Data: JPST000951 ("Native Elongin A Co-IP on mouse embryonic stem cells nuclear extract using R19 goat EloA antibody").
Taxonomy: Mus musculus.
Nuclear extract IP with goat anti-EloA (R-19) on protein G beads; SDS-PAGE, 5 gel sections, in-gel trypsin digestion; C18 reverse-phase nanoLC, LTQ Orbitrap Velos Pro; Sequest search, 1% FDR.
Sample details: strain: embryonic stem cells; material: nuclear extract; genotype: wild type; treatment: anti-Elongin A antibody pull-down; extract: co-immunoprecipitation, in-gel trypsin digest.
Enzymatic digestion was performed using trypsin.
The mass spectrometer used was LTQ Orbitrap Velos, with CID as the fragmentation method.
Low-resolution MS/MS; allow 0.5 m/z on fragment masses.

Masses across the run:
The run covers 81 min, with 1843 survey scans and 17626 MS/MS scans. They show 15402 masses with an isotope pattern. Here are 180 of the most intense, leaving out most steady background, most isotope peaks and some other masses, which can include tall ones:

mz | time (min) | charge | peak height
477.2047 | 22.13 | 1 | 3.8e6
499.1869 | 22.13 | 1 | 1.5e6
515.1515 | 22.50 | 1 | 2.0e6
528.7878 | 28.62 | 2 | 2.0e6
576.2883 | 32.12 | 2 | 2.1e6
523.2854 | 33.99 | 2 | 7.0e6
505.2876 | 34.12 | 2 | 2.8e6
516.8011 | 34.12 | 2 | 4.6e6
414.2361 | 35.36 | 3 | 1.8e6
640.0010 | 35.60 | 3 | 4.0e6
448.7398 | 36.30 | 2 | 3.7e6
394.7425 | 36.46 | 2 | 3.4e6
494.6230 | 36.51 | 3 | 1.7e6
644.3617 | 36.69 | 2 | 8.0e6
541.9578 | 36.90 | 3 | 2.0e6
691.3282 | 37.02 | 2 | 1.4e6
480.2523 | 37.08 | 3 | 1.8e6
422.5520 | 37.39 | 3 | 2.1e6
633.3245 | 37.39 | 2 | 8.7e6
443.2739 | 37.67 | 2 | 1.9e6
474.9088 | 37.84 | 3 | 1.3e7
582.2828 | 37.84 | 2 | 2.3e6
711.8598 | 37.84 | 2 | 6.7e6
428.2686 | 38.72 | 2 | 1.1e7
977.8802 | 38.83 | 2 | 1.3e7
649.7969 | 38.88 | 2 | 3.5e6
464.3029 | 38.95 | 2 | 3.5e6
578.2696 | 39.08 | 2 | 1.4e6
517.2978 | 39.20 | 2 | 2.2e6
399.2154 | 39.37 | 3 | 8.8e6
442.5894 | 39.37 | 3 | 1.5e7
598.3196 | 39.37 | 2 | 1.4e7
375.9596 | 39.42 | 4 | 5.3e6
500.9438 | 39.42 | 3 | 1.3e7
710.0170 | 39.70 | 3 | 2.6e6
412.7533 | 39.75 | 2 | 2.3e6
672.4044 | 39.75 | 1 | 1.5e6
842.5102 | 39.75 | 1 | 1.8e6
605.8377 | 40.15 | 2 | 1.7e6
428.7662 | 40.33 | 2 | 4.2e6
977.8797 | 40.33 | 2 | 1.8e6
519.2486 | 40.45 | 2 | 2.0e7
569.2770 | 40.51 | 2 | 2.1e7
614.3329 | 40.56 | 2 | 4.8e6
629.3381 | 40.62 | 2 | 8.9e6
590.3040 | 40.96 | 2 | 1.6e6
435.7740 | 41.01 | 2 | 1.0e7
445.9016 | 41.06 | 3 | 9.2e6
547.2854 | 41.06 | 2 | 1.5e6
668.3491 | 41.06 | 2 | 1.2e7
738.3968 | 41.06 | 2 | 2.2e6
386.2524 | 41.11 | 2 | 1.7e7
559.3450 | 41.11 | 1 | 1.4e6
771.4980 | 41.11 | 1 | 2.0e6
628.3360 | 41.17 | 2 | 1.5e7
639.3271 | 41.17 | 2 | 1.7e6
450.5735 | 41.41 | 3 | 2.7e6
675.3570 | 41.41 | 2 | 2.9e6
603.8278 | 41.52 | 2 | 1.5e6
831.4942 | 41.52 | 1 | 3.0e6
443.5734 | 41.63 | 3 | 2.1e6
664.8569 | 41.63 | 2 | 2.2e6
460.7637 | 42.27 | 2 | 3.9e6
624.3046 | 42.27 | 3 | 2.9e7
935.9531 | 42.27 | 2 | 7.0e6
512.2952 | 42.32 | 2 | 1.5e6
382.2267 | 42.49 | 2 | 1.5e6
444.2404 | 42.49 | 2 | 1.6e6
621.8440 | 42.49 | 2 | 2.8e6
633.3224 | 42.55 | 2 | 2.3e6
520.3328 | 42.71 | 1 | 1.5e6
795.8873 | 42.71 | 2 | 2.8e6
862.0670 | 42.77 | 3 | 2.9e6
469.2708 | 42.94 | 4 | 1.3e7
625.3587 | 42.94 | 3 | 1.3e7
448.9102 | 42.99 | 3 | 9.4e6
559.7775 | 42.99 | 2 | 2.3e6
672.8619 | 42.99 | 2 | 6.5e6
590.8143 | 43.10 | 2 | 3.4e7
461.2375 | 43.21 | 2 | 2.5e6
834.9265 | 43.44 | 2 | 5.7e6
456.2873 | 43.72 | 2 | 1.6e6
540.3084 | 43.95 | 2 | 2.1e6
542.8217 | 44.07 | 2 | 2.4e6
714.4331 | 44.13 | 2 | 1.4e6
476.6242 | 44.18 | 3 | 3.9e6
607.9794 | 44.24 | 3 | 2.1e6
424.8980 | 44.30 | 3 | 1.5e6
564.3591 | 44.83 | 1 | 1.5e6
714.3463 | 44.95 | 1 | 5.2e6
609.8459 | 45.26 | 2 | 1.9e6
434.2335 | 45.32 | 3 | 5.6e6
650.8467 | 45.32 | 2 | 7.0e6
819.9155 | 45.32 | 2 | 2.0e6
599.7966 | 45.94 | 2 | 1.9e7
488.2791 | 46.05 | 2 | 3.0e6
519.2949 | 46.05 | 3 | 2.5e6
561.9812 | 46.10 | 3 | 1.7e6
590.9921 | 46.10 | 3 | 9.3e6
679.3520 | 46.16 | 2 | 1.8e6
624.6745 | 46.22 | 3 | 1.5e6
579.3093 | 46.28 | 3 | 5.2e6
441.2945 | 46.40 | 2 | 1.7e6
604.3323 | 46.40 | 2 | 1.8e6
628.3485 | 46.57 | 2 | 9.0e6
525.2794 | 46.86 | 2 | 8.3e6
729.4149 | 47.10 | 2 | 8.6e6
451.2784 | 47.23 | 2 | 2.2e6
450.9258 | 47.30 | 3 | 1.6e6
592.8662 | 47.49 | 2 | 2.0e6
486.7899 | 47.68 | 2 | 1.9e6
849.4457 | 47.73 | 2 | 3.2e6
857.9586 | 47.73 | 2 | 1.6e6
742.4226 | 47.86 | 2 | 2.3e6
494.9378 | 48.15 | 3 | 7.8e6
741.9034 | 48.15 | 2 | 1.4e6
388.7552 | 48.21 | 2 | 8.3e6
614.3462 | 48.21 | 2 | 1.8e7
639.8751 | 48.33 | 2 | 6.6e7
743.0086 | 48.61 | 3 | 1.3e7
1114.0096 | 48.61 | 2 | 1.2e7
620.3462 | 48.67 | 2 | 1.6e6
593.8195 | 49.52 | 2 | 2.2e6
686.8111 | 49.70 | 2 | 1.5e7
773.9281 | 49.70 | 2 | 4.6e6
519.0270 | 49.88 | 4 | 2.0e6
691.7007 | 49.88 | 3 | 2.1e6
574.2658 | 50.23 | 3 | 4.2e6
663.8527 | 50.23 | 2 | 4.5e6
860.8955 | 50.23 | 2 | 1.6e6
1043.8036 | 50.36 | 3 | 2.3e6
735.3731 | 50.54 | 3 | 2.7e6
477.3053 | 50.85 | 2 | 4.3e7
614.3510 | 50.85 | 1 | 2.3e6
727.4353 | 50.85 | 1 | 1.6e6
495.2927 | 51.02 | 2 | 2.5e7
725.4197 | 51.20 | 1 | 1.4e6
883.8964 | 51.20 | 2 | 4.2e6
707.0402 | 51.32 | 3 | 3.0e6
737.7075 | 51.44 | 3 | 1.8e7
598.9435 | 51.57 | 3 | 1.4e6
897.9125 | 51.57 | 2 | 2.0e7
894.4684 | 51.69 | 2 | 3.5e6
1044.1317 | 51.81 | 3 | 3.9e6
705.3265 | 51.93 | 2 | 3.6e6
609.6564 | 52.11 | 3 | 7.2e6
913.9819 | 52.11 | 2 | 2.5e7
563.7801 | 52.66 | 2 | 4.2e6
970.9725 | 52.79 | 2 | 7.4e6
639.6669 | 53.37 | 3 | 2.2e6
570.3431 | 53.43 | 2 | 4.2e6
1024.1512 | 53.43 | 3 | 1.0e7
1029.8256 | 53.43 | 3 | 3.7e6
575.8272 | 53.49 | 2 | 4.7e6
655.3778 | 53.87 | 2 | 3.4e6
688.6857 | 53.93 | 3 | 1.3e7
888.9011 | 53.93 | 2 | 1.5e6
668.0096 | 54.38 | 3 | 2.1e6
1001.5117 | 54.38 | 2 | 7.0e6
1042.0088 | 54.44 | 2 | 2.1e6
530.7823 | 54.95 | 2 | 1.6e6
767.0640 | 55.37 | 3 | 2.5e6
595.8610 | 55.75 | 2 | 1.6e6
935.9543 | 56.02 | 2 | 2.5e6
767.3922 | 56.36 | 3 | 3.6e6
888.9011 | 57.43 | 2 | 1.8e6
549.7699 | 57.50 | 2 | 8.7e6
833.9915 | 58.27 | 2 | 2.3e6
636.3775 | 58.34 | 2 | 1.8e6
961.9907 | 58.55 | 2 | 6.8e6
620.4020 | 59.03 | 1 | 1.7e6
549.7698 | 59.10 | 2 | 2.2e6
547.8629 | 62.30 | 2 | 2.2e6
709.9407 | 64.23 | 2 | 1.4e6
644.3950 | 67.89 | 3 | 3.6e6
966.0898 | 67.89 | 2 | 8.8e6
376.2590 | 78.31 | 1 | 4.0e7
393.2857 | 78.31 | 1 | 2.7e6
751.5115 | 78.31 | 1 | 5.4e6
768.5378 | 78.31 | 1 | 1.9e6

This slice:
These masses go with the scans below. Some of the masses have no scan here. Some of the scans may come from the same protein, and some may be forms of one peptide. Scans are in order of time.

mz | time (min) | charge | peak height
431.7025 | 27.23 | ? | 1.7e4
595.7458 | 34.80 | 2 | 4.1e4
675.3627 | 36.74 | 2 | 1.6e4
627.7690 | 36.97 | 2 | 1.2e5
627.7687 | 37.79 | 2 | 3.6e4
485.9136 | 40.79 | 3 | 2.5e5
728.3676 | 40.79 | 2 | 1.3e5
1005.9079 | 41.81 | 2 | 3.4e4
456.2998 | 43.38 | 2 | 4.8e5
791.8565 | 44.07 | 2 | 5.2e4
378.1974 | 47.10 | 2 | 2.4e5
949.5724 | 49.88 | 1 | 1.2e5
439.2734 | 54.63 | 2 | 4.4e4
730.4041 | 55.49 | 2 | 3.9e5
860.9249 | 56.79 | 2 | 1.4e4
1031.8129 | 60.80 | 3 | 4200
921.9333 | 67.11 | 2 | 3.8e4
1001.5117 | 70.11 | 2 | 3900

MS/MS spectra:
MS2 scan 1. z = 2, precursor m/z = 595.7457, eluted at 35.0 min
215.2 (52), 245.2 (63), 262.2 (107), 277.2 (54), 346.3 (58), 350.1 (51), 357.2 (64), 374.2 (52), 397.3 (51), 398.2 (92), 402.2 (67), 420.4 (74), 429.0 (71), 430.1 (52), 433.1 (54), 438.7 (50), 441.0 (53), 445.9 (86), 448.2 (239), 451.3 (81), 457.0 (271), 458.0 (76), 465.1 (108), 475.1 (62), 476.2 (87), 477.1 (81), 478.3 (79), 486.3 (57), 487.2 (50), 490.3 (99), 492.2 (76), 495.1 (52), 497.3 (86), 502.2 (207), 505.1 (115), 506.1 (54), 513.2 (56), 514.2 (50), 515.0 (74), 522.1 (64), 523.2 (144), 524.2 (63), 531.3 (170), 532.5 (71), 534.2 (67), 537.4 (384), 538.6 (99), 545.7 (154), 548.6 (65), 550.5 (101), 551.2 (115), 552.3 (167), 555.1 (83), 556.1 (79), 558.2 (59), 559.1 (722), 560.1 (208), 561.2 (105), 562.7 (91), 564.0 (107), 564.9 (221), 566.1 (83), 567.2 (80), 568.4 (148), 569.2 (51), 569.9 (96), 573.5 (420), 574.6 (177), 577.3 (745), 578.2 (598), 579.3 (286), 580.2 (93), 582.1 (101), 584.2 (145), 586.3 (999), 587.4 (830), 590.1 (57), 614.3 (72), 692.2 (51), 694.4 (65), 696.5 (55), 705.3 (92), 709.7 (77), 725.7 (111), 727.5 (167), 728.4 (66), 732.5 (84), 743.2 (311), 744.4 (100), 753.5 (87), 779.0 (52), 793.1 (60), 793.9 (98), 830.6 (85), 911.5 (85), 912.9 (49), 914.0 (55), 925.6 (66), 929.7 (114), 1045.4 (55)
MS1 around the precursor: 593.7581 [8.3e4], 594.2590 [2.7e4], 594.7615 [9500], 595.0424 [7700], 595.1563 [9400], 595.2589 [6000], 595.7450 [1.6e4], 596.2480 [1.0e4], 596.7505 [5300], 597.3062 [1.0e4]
Putative peptide: TYADYESVNE (0.95)
Peaks accounted for: y2-NH3 (245.2), y2 (262.2), b4-H2O (433.1), y4 (448.2), b4 (451.3), y5 (577.3), b5 (614.3), b6 (743.2), b6 isotope (744.4), b8-H2O (911.5)

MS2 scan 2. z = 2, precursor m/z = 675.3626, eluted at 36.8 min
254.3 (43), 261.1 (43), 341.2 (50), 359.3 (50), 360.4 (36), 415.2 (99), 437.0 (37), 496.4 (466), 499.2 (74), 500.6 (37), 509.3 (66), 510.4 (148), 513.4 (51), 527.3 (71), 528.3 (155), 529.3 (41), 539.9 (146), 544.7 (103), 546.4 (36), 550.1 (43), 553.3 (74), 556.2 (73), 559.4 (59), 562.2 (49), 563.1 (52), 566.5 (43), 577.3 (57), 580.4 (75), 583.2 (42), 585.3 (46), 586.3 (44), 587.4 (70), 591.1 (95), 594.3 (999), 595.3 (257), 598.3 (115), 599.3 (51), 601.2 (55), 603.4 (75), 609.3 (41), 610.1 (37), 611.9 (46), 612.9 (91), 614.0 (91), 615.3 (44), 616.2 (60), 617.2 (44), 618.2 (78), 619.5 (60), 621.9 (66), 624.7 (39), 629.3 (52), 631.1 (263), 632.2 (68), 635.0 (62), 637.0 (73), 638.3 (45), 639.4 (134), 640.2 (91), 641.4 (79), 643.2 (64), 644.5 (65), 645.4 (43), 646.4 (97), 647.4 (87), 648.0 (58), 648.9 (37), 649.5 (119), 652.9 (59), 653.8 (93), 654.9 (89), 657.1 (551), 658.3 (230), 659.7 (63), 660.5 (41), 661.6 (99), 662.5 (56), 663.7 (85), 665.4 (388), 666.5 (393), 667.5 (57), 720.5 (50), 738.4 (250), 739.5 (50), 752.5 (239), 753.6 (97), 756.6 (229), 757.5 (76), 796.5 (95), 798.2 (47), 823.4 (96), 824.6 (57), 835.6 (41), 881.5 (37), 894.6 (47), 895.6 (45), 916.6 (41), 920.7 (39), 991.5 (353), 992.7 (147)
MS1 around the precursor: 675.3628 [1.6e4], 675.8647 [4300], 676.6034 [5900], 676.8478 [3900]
Putative peptide: ASLSPAASAPPGPAR (0.99)
Peaks accounted for: b4-H2O (341.2), b4 (359.3), y11 2+ (496.4), b6-H2O (509.3), b6 (527.3), y12 2+ (539.9), b7-H2O (580.4), y6 (594.3), y6 isotope (595.3), b7 (598.3), b7 isotope (599.3), y7 (665.4), prec-H2O 2+ (666.5), b9-H2O (738.4), b9-H2O isotope (739.5), y8 (752.5), y8 isotope (753.6), b9 (756.6), b9 isotope (757.5), y9 (823.4), y11 (991.5), y11 isotope (992.7)

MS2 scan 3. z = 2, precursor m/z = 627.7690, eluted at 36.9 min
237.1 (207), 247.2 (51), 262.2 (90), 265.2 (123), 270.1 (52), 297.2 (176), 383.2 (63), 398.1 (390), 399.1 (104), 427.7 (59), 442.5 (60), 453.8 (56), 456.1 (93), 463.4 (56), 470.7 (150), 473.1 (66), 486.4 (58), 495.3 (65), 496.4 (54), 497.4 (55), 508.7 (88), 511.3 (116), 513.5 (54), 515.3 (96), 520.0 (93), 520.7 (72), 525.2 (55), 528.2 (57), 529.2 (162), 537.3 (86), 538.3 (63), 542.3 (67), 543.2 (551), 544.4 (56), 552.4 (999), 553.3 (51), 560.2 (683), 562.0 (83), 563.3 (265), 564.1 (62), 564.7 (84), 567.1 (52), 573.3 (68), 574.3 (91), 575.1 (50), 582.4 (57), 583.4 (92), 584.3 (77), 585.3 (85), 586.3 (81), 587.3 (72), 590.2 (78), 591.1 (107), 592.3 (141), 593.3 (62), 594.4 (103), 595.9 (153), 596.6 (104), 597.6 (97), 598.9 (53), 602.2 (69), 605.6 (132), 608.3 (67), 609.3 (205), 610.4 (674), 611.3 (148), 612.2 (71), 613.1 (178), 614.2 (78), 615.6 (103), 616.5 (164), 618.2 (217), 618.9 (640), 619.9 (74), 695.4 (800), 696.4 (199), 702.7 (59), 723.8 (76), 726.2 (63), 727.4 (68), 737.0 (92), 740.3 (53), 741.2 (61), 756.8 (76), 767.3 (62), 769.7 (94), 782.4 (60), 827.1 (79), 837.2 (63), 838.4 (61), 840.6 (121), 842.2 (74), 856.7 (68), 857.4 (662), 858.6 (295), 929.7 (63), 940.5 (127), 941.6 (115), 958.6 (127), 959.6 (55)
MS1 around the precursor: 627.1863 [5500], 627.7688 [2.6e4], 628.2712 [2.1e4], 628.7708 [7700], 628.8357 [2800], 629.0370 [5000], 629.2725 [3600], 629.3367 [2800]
Putative peptide: M(ox)NPNSPSITYD (0.98)
Peaks accounted for: b2 (262.2), y2 (297.2), y3 (398.1), y3 isotope (399.1), b4-NH3 (456.1), b4 (473.1), y4 (511.3), b5-H2O (542.3), b5-NH3 (543.2), b5 (560.2), prec-H2O 2+ (618.9), y6 (695.4), y6 isotope (696.4), b7-H2O (726.2), y7 (782.4), b8 (857.4), b8 isotope (858.6), b9-H2O (940.5), b9 (958.6), b9 isotope (959.6)

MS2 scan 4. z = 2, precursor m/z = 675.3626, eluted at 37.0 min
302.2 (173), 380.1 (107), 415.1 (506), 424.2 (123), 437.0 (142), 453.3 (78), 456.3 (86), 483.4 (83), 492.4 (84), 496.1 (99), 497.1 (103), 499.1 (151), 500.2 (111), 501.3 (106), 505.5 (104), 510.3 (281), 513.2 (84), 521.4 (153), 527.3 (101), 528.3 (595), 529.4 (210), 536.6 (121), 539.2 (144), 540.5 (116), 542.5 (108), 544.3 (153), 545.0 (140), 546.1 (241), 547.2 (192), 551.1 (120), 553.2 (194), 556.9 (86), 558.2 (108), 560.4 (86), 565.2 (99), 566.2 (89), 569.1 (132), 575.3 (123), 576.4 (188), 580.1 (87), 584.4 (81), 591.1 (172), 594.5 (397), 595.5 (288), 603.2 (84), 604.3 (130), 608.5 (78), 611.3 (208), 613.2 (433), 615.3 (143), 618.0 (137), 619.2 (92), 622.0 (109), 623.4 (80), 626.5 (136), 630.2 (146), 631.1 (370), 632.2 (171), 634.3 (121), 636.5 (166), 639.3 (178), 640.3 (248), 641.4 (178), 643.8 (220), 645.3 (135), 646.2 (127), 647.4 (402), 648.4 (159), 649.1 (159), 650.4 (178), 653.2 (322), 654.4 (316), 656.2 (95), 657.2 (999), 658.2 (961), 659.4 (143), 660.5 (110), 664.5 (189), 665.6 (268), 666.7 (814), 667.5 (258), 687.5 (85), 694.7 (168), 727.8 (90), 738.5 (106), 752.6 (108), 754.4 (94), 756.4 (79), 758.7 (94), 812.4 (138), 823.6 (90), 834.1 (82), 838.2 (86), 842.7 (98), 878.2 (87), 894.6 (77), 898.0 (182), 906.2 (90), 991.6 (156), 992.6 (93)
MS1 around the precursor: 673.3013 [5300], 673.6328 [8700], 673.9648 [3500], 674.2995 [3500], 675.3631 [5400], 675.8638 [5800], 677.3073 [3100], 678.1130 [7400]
The same precursor as scan 2 and at about the same time. Recurring here: scan 2's b6, b9, y6 and y11.
Putative peptide: ASLSPAASAPPGPAR (0.99)
Peaks accounted for: b5 (456.3), b6 (527.3), y6-H2O (576.4), y6 (594.5), prec-H2O 2+ (666.7), b9 (756.4), y10 (894.6), y11 (991.6), y11 isotope (992.6)

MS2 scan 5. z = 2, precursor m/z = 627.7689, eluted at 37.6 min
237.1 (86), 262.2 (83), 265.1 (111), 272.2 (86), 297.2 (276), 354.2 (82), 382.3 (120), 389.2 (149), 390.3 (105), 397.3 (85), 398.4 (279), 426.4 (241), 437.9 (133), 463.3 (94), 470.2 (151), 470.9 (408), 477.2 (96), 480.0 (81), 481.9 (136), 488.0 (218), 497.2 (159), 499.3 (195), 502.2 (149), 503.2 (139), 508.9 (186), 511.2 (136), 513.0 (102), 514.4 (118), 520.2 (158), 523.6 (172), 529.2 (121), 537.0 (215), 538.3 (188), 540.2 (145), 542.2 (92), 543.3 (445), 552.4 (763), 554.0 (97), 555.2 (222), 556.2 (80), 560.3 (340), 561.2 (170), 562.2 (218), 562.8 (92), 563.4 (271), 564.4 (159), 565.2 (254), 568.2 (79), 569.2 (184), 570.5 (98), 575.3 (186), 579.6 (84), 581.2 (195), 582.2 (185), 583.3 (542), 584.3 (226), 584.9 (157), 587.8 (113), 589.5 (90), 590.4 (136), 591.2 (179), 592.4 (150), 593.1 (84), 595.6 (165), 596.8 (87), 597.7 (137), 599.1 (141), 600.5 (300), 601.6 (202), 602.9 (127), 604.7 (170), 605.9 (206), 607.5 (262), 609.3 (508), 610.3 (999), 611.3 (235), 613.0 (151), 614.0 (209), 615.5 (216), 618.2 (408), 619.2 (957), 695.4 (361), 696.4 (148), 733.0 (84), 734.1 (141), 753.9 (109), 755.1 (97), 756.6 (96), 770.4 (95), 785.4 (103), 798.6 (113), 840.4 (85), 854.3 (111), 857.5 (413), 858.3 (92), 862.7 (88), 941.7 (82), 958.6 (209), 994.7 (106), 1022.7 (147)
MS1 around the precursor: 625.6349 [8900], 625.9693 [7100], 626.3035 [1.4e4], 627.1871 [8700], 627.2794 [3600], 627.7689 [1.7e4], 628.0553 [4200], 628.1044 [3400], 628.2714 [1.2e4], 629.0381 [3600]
The same precursor as scan 3. The peaks in common include scan 3's b2, b5, b8, b9, y2, y3 and y6.
Putative peptide: M(ox)NPNSPSITYD (0.65)
Peaks accounted for: b2 (262.2), y2 (297.2), y3 (398.4), b5-NH3 (543.3), b5 (560.3), b5 isotope (561.2), prec-H2O 2+ (619.2), y6 (695.4), y6 isotope (696.4), b8-NH3 (840.4), b8 (857.5), b8 isotope (858.3), b9 (958.6)

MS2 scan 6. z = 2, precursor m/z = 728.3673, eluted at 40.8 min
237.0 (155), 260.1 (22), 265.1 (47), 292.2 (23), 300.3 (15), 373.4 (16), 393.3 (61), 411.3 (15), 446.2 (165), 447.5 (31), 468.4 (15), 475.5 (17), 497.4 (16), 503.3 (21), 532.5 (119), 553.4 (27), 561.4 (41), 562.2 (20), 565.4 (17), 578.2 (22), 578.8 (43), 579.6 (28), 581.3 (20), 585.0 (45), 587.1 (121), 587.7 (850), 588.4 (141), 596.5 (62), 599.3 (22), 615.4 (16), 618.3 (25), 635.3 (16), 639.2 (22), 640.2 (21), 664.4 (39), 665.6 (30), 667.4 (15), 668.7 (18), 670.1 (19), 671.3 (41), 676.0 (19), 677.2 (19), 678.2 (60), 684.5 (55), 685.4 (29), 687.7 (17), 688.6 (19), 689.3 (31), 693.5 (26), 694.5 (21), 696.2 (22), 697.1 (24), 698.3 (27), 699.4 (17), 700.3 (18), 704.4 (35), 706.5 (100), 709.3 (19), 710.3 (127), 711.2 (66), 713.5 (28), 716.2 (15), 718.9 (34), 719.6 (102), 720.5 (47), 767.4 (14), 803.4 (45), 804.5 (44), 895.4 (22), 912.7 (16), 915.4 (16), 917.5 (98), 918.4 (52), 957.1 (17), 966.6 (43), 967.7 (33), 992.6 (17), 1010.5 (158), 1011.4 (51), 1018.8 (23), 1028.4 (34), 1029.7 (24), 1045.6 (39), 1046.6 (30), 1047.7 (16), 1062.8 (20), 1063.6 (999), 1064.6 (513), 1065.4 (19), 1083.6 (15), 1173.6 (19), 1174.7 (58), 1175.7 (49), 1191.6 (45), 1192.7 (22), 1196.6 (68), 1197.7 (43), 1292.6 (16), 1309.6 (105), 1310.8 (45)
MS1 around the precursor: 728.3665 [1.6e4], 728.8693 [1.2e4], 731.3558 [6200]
Putative peptide: TYQPYNKDWIK (0.99)
Peaks accounted for: a2 (237.0), y2 (260.1), b2 (265.1), b3 (393.3), y3 (446.2), y8 2+ (532.5), y4 (561.4), y5-H2O (671.3), prec-H2O 2+ (719.6), b6 (767.4), y6 (803.4), b7 (895.4), y7 (966.6), y7 isotope (967.7), b8 (1010.5), b8 isotope (1011.4), y8-H2O (1045.6), y8 (1063.6), y8 isotope (1064.6), y9 (1191.6), y9 isotope (1192.7), b9 (1196.6), b9 isotope (1197.7), b10 (1309.6), b10 isotope (1310.8)

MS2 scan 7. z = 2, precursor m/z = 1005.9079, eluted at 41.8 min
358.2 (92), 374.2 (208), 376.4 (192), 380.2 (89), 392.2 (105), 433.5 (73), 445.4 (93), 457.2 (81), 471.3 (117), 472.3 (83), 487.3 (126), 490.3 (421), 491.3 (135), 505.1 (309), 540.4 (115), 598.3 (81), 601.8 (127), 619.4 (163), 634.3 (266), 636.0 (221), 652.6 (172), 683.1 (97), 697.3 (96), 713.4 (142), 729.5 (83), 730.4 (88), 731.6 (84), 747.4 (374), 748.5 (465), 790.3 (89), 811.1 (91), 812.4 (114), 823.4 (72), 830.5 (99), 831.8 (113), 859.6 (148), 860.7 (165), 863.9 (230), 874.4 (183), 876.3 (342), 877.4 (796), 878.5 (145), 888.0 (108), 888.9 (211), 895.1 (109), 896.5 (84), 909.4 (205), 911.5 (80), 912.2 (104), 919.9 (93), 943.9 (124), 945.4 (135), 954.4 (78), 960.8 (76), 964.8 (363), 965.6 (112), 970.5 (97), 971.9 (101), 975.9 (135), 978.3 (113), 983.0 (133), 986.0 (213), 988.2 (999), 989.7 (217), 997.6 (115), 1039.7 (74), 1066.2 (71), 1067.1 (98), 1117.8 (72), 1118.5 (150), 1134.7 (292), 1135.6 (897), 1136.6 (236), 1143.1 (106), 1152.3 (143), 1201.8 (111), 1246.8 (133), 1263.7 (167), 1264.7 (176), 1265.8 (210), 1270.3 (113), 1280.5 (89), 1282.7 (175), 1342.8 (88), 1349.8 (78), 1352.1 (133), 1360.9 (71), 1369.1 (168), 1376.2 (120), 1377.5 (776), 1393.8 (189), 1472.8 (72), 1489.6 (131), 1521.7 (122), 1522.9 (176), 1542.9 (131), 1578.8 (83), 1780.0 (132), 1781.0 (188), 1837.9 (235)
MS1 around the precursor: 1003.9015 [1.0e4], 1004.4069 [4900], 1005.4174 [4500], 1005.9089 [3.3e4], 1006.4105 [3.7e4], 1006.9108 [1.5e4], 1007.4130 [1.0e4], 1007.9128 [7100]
Putative peptide: (ac)-M(ox)DSLELEEEEEEGGGSGR (0.99)
Peaks accounted for: y4-H2O (358.2), b3-H2O (374.2), y4 (376.4), b3 (392.2), y5 (433.5), b4-H2O (487.3), y6 (490.3), y6 isotope (491.3), b4 (505.1), y7 (619.4), b5 (634.3), b6-H2O (729.5), y8-H2O or b6-NH3 (730.4), b6 (747.4), y8 (748.5), b7 (876.3), y9 (877.4), y9 isotope (878.5), y17 2+ (911.5), y11-H2O (1117.8), y11-NH3 (1118.5), y11 (1135.6), y11 isotope (1136.6), b10 (1263.7), y12 (1264.7), y13 (1377.5), y14-NH3 (1489.6), b12 (1521.7), b13 (1578.8)

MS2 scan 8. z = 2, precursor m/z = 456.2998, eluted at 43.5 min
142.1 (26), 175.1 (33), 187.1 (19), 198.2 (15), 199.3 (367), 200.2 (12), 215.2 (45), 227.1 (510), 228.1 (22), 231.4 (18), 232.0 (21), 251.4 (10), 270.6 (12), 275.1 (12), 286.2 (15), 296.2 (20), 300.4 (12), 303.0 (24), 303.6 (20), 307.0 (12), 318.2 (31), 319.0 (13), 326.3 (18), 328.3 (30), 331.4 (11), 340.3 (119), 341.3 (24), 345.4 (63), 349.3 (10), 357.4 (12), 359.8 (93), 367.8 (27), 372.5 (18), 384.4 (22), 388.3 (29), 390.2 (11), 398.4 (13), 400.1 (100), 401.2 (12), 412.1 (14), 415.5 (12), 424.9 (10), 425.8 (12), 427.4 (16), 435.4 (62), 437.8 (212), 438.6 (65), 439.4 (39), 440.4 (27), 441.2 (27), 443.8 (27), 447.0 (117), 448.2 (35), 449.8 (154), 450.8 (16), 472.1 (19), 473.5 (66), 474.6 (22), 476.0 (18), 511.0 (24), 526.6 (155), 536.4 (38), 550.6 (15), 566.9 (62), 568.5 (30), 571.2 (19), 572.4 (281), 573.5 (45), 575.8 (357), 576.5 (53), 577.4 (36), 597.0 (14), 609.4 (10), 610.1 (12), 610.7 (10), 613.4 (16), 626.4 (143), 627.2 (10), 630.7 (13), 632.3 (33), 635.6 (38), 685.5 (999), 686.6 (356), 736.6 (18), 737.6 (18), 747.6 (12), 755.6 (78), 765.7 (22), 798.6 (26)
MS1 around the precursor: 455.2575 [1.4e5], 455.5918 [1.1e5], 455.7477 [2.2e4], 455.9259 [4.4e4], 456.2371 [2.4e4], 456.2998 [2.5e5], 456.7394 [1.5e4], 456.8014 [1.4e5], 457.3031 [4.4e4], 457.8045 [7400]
Putative peptide: ILLVQPTK (0.98)
Peaks accounted for: a2 (199.3), b2 (227.1), y3-NH3 (328.3), b3 (340.3), y3 (345.4), y7 2+ (400.1), y5 (572.4), y5 isotope (573.5), y6 (685.5), y6 isotope (686.6), b7 (765.7), y7 (798.6)

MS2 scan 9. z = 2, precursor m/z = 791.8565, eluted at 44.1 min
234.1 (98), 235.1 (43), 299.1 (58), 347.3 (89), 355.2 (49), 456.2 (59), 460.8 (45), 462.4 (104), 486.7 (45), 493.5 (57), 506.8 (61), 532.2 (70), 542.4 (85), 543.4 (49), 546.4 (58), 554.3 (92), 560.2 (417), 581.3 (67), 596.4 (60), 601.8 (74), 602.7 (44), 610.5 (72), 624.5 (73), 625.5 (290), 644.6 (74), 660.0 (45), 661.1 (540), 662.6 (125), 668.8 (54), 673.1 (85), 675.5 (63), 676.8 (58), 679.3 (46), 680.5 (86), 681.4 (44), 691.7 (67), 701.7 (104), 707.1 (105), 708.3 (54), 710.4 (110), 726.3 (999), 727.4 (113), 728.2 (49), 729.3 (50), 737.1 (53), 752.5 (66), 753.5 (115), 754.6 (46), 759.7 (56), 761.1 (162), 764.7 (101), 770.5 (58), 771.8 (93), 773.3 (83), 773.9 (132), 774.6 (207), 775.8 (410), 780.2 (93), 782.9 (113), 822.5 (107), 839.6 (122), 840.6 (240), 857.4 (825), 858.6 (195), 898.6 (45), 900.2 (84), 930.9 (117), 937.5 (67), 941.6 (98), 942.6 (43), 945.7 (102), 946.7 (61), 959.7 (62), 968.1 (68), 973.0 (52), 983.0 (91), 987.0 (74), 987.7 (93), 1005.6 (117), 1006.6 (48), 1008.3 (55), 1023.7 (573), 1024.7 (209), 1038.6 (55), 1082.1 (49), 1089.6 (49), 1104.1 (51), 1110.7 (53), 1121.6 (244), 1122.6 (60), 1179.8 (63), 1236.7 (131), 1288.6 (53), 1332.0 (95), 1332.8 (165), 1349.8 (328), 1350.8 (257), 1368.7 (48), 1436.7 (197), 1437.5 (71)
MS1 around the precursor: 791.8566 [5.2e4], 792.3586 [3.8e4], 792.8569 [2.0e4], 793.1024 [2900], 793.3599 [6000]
Compared with scan 3, the neutral mass is about 328.17 Da heavier. Shared peaks include that scan's b5 and b8. Moved by the same mass: scan 3's y2 to 625.5 (y5 here), y3 to 726.3 (y6 here), y4 to 839.6 (y7 here), y6 to 1023.7 (y9 here), y7 to 1110.7 (y10 here).
Putative peptide: M(ox)NPNSPSITYDISQ (0.99)
Peaks accounted for: y2 or a2 (234.1), y3 (347.3), b4-NH3 (456.2), y4 (462.4), b5-H2O (542.4), b5 (560.2), y5 (625.5), y6 (726.3), prec-H2O 2+ (782.9), y7-NH3 (822.5), y7 (839.6), b8-NH3 (840.6), b8 (857.4), b9-NH3 (941.6), b9-NH3 isotope (942.6), y9-H2O (1005.6), y9 (1023.7), y9 isotope (1024.7), y10 (1110.7), b10 (1121.6), b10 isotope (1122.6), b11 (1236.7), b12-NH3 (1332.8), b12 (1349.8), b12 isotope (1350.8), b13 (1436.7)

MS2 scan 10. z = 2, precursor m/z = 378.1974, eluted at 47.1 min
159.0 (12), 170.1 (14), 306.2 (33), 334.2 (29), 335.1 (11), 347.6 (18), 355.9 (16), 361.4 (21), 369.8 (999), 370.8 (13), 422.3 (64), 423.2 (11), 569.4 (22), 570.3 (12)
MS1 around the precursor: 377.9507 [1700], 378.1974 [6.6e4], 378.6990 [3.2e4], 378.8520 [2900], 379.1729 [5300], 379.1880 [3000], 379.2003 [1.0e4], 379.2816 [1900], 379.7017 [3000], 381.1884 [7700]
Putative peptide: unassigned

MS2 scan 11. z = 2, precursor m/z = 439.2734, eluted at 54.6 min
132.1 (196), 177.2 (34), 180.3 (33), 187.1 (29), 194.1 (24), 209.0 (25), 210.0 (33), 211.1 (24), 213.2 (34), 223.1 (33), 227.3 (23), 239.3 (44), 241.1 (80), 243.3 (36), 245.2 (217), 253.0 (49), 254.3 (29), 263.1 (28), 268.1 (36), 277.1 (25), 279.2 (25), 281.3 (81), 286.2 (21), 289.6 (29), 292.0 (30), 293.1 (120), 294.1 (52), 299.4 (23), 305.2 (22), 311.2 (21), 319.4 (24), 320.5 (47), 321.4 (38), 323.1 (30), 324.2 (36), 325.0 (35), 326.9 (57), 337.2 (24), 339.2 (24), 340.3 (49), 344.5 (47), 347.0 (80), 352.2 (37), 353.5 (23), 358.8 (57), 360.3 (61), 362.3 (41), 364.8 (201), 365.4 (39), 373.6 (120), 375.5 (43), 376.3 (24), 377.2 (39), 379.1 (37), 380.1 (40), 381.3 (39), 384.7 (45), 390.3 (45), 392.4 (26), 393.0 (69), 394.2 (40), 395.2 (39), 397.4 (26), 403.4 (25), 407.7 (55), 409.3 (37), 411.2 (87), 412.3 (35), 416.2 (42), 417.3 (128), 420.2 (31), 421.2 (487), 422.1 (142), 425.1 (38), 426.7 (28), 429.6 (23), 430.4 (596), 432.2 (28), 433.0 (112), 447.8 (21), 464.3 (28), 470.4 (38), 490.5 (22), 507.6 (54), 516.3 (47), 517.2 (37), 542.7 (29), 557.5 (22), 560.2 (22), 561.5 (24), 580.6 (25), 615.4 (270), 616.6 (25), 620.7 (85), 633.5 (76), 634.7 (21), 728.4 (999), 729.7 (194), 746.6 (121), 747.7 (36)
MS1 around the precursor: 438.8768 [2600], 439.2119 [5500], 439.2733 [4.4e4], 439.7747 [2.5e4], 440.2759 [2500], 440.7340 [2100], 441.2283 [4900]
Putative peptide: EKIYVLL (0.95)
Peaks accounted for: y1 (132.1), b2-NH3 (241.1), y2 (245.2), prec-H2O 2+ (430.4), b5-H2O (615.4), y5 (620.7), b5 (633.5), b5 isotope (634.7), b6-H2O (728.4), b6 (746.6), b6 isotope (747.7)

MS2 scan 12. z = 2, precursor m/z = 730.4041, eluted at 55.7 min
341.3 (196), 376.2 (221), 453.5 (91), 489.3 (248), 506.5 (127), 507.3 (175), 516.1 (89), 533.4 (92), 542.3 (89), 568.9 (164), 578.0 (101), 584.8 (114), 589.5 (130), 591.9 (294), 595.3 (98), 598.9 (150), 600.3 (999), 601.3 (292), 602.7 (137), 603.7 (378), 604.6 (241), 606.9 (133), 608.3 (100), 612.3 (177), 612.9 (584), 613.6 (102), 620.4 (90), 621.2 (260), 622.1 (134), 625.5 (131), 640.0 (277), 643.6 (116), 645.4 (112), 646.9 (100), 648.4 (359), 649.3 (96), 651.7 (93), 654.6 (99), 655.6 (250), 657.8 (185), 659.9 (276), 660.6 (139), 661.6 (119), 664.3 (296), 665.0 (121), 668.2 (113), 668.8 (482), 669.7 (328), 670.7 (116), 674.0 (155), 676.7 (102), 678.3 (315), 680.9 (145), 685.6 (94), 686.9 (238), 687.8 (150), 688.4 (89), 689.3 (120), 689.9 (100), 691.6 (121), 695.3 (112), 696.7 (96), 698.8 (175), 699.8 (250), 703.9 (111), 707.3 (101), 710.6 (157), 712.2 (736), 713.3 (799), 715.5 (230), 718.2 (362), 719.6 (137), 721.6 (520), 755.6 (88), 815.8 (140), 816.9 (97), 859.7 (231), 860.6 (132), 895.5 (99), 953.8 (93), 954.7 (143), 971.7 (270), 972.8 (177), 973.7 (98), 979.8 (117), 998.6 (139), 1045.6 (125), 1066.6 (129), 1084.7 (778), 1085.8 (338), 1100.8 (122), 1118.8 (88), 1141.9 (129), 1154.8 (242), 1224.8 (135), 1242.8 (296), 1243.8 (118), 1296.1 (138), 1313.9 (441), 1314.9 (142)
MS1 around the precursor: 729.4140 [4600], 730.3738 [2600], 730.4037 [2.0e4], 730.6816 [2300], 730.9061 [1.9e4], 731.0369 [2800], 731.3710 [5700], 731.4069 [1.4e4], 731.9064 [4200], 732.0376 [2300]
Putative peptide: ELSGTIKEILGTAQ (0.99)
Peaks accounted for: y4 (376.2), y5 (489.3), prec-H2O 2+ (721.6), y8 (859.7), y8 isotope (860.6), b9-NH3 or y9-H2O (954.7), b9 (971.7), b10-H2O (1066.6), b10 (1084.7), b10 isotope (1085.8), b12-H2O (1224.8), b12 (1242.8), b12 isotope (1243.8), b13 (1313.9), b13 isotope (1314.9)

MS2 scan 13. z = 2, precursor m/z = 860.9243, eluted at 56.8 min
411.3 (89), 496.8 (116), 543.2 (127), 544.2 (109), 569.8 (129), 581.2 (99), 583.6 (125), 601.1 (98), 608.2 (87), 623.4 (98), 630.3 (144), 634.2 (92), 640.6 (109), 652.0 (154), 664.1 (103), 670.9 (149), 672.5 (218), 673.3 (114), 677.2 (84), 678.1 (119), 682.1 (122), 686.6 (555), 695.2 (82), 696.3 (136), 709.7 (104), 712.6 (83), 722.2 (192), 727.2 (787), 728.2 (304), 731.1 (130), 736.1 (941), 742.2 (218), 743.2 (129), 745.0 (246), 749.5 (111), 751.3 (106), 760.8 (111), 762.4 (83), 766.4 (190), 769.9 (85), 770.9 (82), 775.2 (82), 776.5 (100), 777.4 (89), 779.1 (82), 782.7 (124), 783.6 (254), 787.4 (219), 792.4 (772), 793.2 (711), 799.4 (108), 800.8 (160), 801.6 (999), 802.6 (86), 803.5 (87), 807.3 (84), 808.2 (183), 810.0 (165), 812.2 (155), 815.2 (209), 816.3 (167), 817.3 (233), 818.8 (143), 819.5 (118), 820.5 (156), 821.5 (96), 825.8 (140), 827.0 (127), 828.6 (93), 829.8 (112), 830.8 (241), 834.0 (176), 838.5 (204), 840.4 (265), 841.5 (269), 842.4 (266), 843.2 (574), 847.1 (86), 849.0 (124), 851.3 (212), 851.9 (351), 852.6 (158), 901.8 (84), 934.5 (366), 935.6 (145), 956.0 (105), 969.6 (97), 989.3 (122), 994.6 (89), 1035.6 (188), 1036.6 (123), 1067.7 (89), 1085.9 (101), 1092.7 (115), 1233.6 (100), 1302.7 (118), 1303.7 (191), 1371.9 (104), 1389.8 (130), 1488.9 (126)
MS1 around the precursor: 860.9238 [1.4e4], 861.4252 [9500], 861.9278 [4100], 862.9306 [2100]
Putative peptide: REEEEFNTGPLSVLT (0.99)
Peaks accounted for: y7 (686.6), y8 (787.4), b14 2+ (801.6), b6-NH3 (803.5), b6 (820.5), b6 isotope (821.5), prec-H2O 2+ (851.9), b7 (934.5), b7 isotope (935.6), b8 (1035.6), b8 isotope (1036.6), b11 (1302.7), b12 (1389.8), b13 (1488.9)

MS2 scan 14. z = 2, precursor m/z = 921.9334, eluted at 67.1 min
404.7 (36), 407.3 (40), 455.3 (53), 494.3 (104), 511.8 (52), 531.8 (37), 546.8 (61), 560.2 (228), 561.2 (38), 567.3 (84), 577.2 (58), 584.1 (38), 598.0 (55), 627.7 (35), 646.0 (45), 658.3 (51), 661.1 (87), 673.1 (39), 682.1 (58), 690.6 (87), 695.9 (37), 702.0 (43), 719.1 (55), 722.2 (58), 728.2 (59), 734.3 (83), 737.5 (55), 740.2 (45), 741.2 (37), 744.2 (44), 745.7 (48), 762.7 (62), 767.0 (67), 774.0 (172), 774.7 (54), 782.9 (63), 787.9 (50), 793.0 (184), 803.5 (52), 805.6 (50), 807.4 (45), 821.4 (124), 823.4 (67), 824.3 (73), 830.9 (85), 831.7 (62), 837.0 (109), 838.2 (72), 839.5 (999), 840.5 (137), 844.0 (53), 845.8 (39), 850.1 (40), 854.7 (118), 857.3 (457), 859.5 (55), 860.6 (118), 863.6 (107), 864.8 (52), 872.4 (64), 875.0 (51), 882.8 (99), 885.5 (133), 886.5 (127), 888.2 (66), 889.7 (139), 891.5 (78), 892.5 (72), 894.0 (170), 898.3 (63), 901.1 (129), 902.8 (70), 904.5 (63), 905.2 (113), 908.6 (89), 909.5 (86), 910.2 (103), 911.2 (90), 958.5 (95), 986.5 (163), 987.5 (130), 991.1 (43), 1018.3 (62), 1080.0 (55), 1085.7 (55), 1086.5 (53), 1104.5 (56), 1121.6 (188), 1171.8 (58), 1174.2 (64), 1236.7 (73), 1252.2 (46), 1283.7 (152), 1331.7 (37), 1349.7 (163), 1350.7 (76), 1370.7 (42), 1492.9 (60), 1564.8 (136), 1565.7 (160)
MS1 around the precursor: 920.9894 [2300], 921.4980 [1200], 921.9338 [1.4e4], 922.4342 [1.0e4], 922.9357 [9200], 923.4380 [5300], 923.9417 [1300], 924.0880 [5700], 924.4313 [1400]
Compared with scan 9, this peptide measures about 260.15 Da heavier. Shared peaks include that scan's b5, b8, b10, b11 and b12. Shifted by that mass: that scan's y5 to 885.5 (y7 here), y6 to 986.5 (y8 here), y9 to 1283.7 (y11 here), y10 to 1370.7 (y12 here).
Putative peptide: M(ox)NPNSPSITYDISQLF (0.98)
Peaks accounted for: y3 (407.3), b4-H2O (455.3), y4 (494.3), b5 (560.2), b5 isotope (561.2), b8-H2O (839.5), b8-H2O isotope (840.5), b8 (857.3), y7 (885.5), b9 (958.5), y8 (986.5), y8 isotope (987.5), b10-NH3 (1104.5), b10 (1121.6), b11 (1236.7), y11 (1283.7), b12-H2O (1331.7), b12 (1349.7), b12 isotope (1350.7), y12 (1370.7), b14 or y14-NH3 (1564.8)

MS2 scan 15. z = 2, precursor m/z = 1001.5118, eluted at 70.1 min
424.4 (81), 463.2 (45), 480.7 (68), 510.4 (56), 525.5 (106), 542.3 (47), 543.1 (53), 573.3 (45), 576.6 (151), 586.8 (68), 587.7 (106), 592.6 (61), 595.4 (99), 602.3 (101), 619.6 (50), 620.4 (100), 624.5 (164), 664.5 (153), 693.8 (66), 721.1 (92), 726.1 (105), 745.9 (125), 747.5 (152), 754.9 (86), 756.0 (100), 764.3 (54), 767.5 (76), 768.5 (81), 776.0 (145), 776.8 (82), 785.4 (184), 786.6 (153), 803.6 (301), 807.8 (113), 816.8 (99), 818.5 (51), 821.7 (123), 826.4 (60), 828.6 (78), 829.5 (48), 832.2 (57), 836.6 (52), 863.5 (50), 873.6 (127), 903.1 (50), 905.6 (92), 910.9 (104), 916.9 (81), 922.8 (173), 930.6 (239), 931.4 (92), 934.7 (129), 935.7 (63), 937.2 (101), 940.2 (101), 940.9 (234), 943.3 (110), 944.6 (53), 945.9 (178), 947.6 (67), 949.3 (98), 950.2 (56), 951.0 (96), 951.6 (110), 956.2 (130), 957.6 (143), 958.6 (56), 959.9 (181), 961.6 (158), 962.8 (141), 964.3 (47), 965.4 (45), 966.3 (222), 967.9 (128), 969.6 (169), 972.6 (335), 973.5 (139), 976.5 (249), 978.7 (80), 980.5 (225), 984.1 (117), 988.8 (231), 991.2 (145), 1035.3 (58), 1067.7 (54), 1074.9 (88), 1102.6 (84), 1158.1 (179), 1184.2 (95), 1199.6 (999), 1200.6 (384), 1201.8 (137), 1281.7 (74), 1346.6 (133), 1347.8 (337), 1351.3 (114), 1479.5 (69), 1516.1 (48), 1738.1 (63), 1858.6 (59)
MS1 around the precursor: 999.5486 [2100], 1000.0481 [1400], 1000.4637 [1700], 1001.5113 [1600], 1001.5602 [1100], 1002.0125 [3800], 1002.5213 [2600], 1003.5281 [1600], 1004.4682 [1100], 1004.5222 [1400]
Putative peptide: not identified

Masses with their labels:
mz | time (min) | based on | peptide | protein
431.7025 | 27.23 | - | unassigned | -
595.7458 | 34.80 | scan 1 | TYADYESVNE | Erh
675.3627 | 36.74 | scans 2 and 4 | ASLSPAASAPPGPAR | Rnf10
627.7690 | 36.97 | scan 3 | M(ox)NPNSPSITYD | Erh
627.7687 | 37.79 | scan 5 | M(ox)NPNSPSITYD (uncertain) | Erh, if the peptide is right
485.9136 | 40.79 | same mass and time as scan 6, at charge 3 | TYQPYNKDWIK | Erh
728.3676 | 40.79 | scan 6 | TYQPYNKDWIK | Erh
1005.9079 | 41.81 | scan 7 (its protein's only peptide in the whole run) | (ac)-M(ox)DSLELEEEEEEGGGSGR | Eloc (rests on one peptide)
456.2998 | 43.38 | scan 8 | ILLVQPTK | Erh
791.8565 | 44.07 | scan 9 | M(ox)NPNSPSITYDISQ | Erh
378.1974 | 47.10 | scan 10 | unassigned | -
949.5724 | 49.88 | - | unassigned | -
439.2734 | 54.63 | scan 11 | EKIYVLL | Erh
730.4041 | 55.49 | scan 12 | ELSGTIKEILGTAQ | Rpl12
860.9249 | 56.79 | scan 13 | REEEEFNTGPLSVLT | Snrpd2
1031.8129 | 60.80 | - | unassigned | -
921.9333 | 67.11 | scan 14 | M(ox)NPNSPSITYDISQLF | Erh
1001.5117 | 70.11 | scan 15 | unassigned | -

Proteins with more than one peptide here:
- Scans 1, 3, 6, 8, 9, 11 and 14: 7 peptides of Enhancer of rudimentary homolog (Erh, P84089). These scans cover residues 5-12, 18-27, 43-58 and 78-95 of its 104 residues. Scan 5 may belong here too.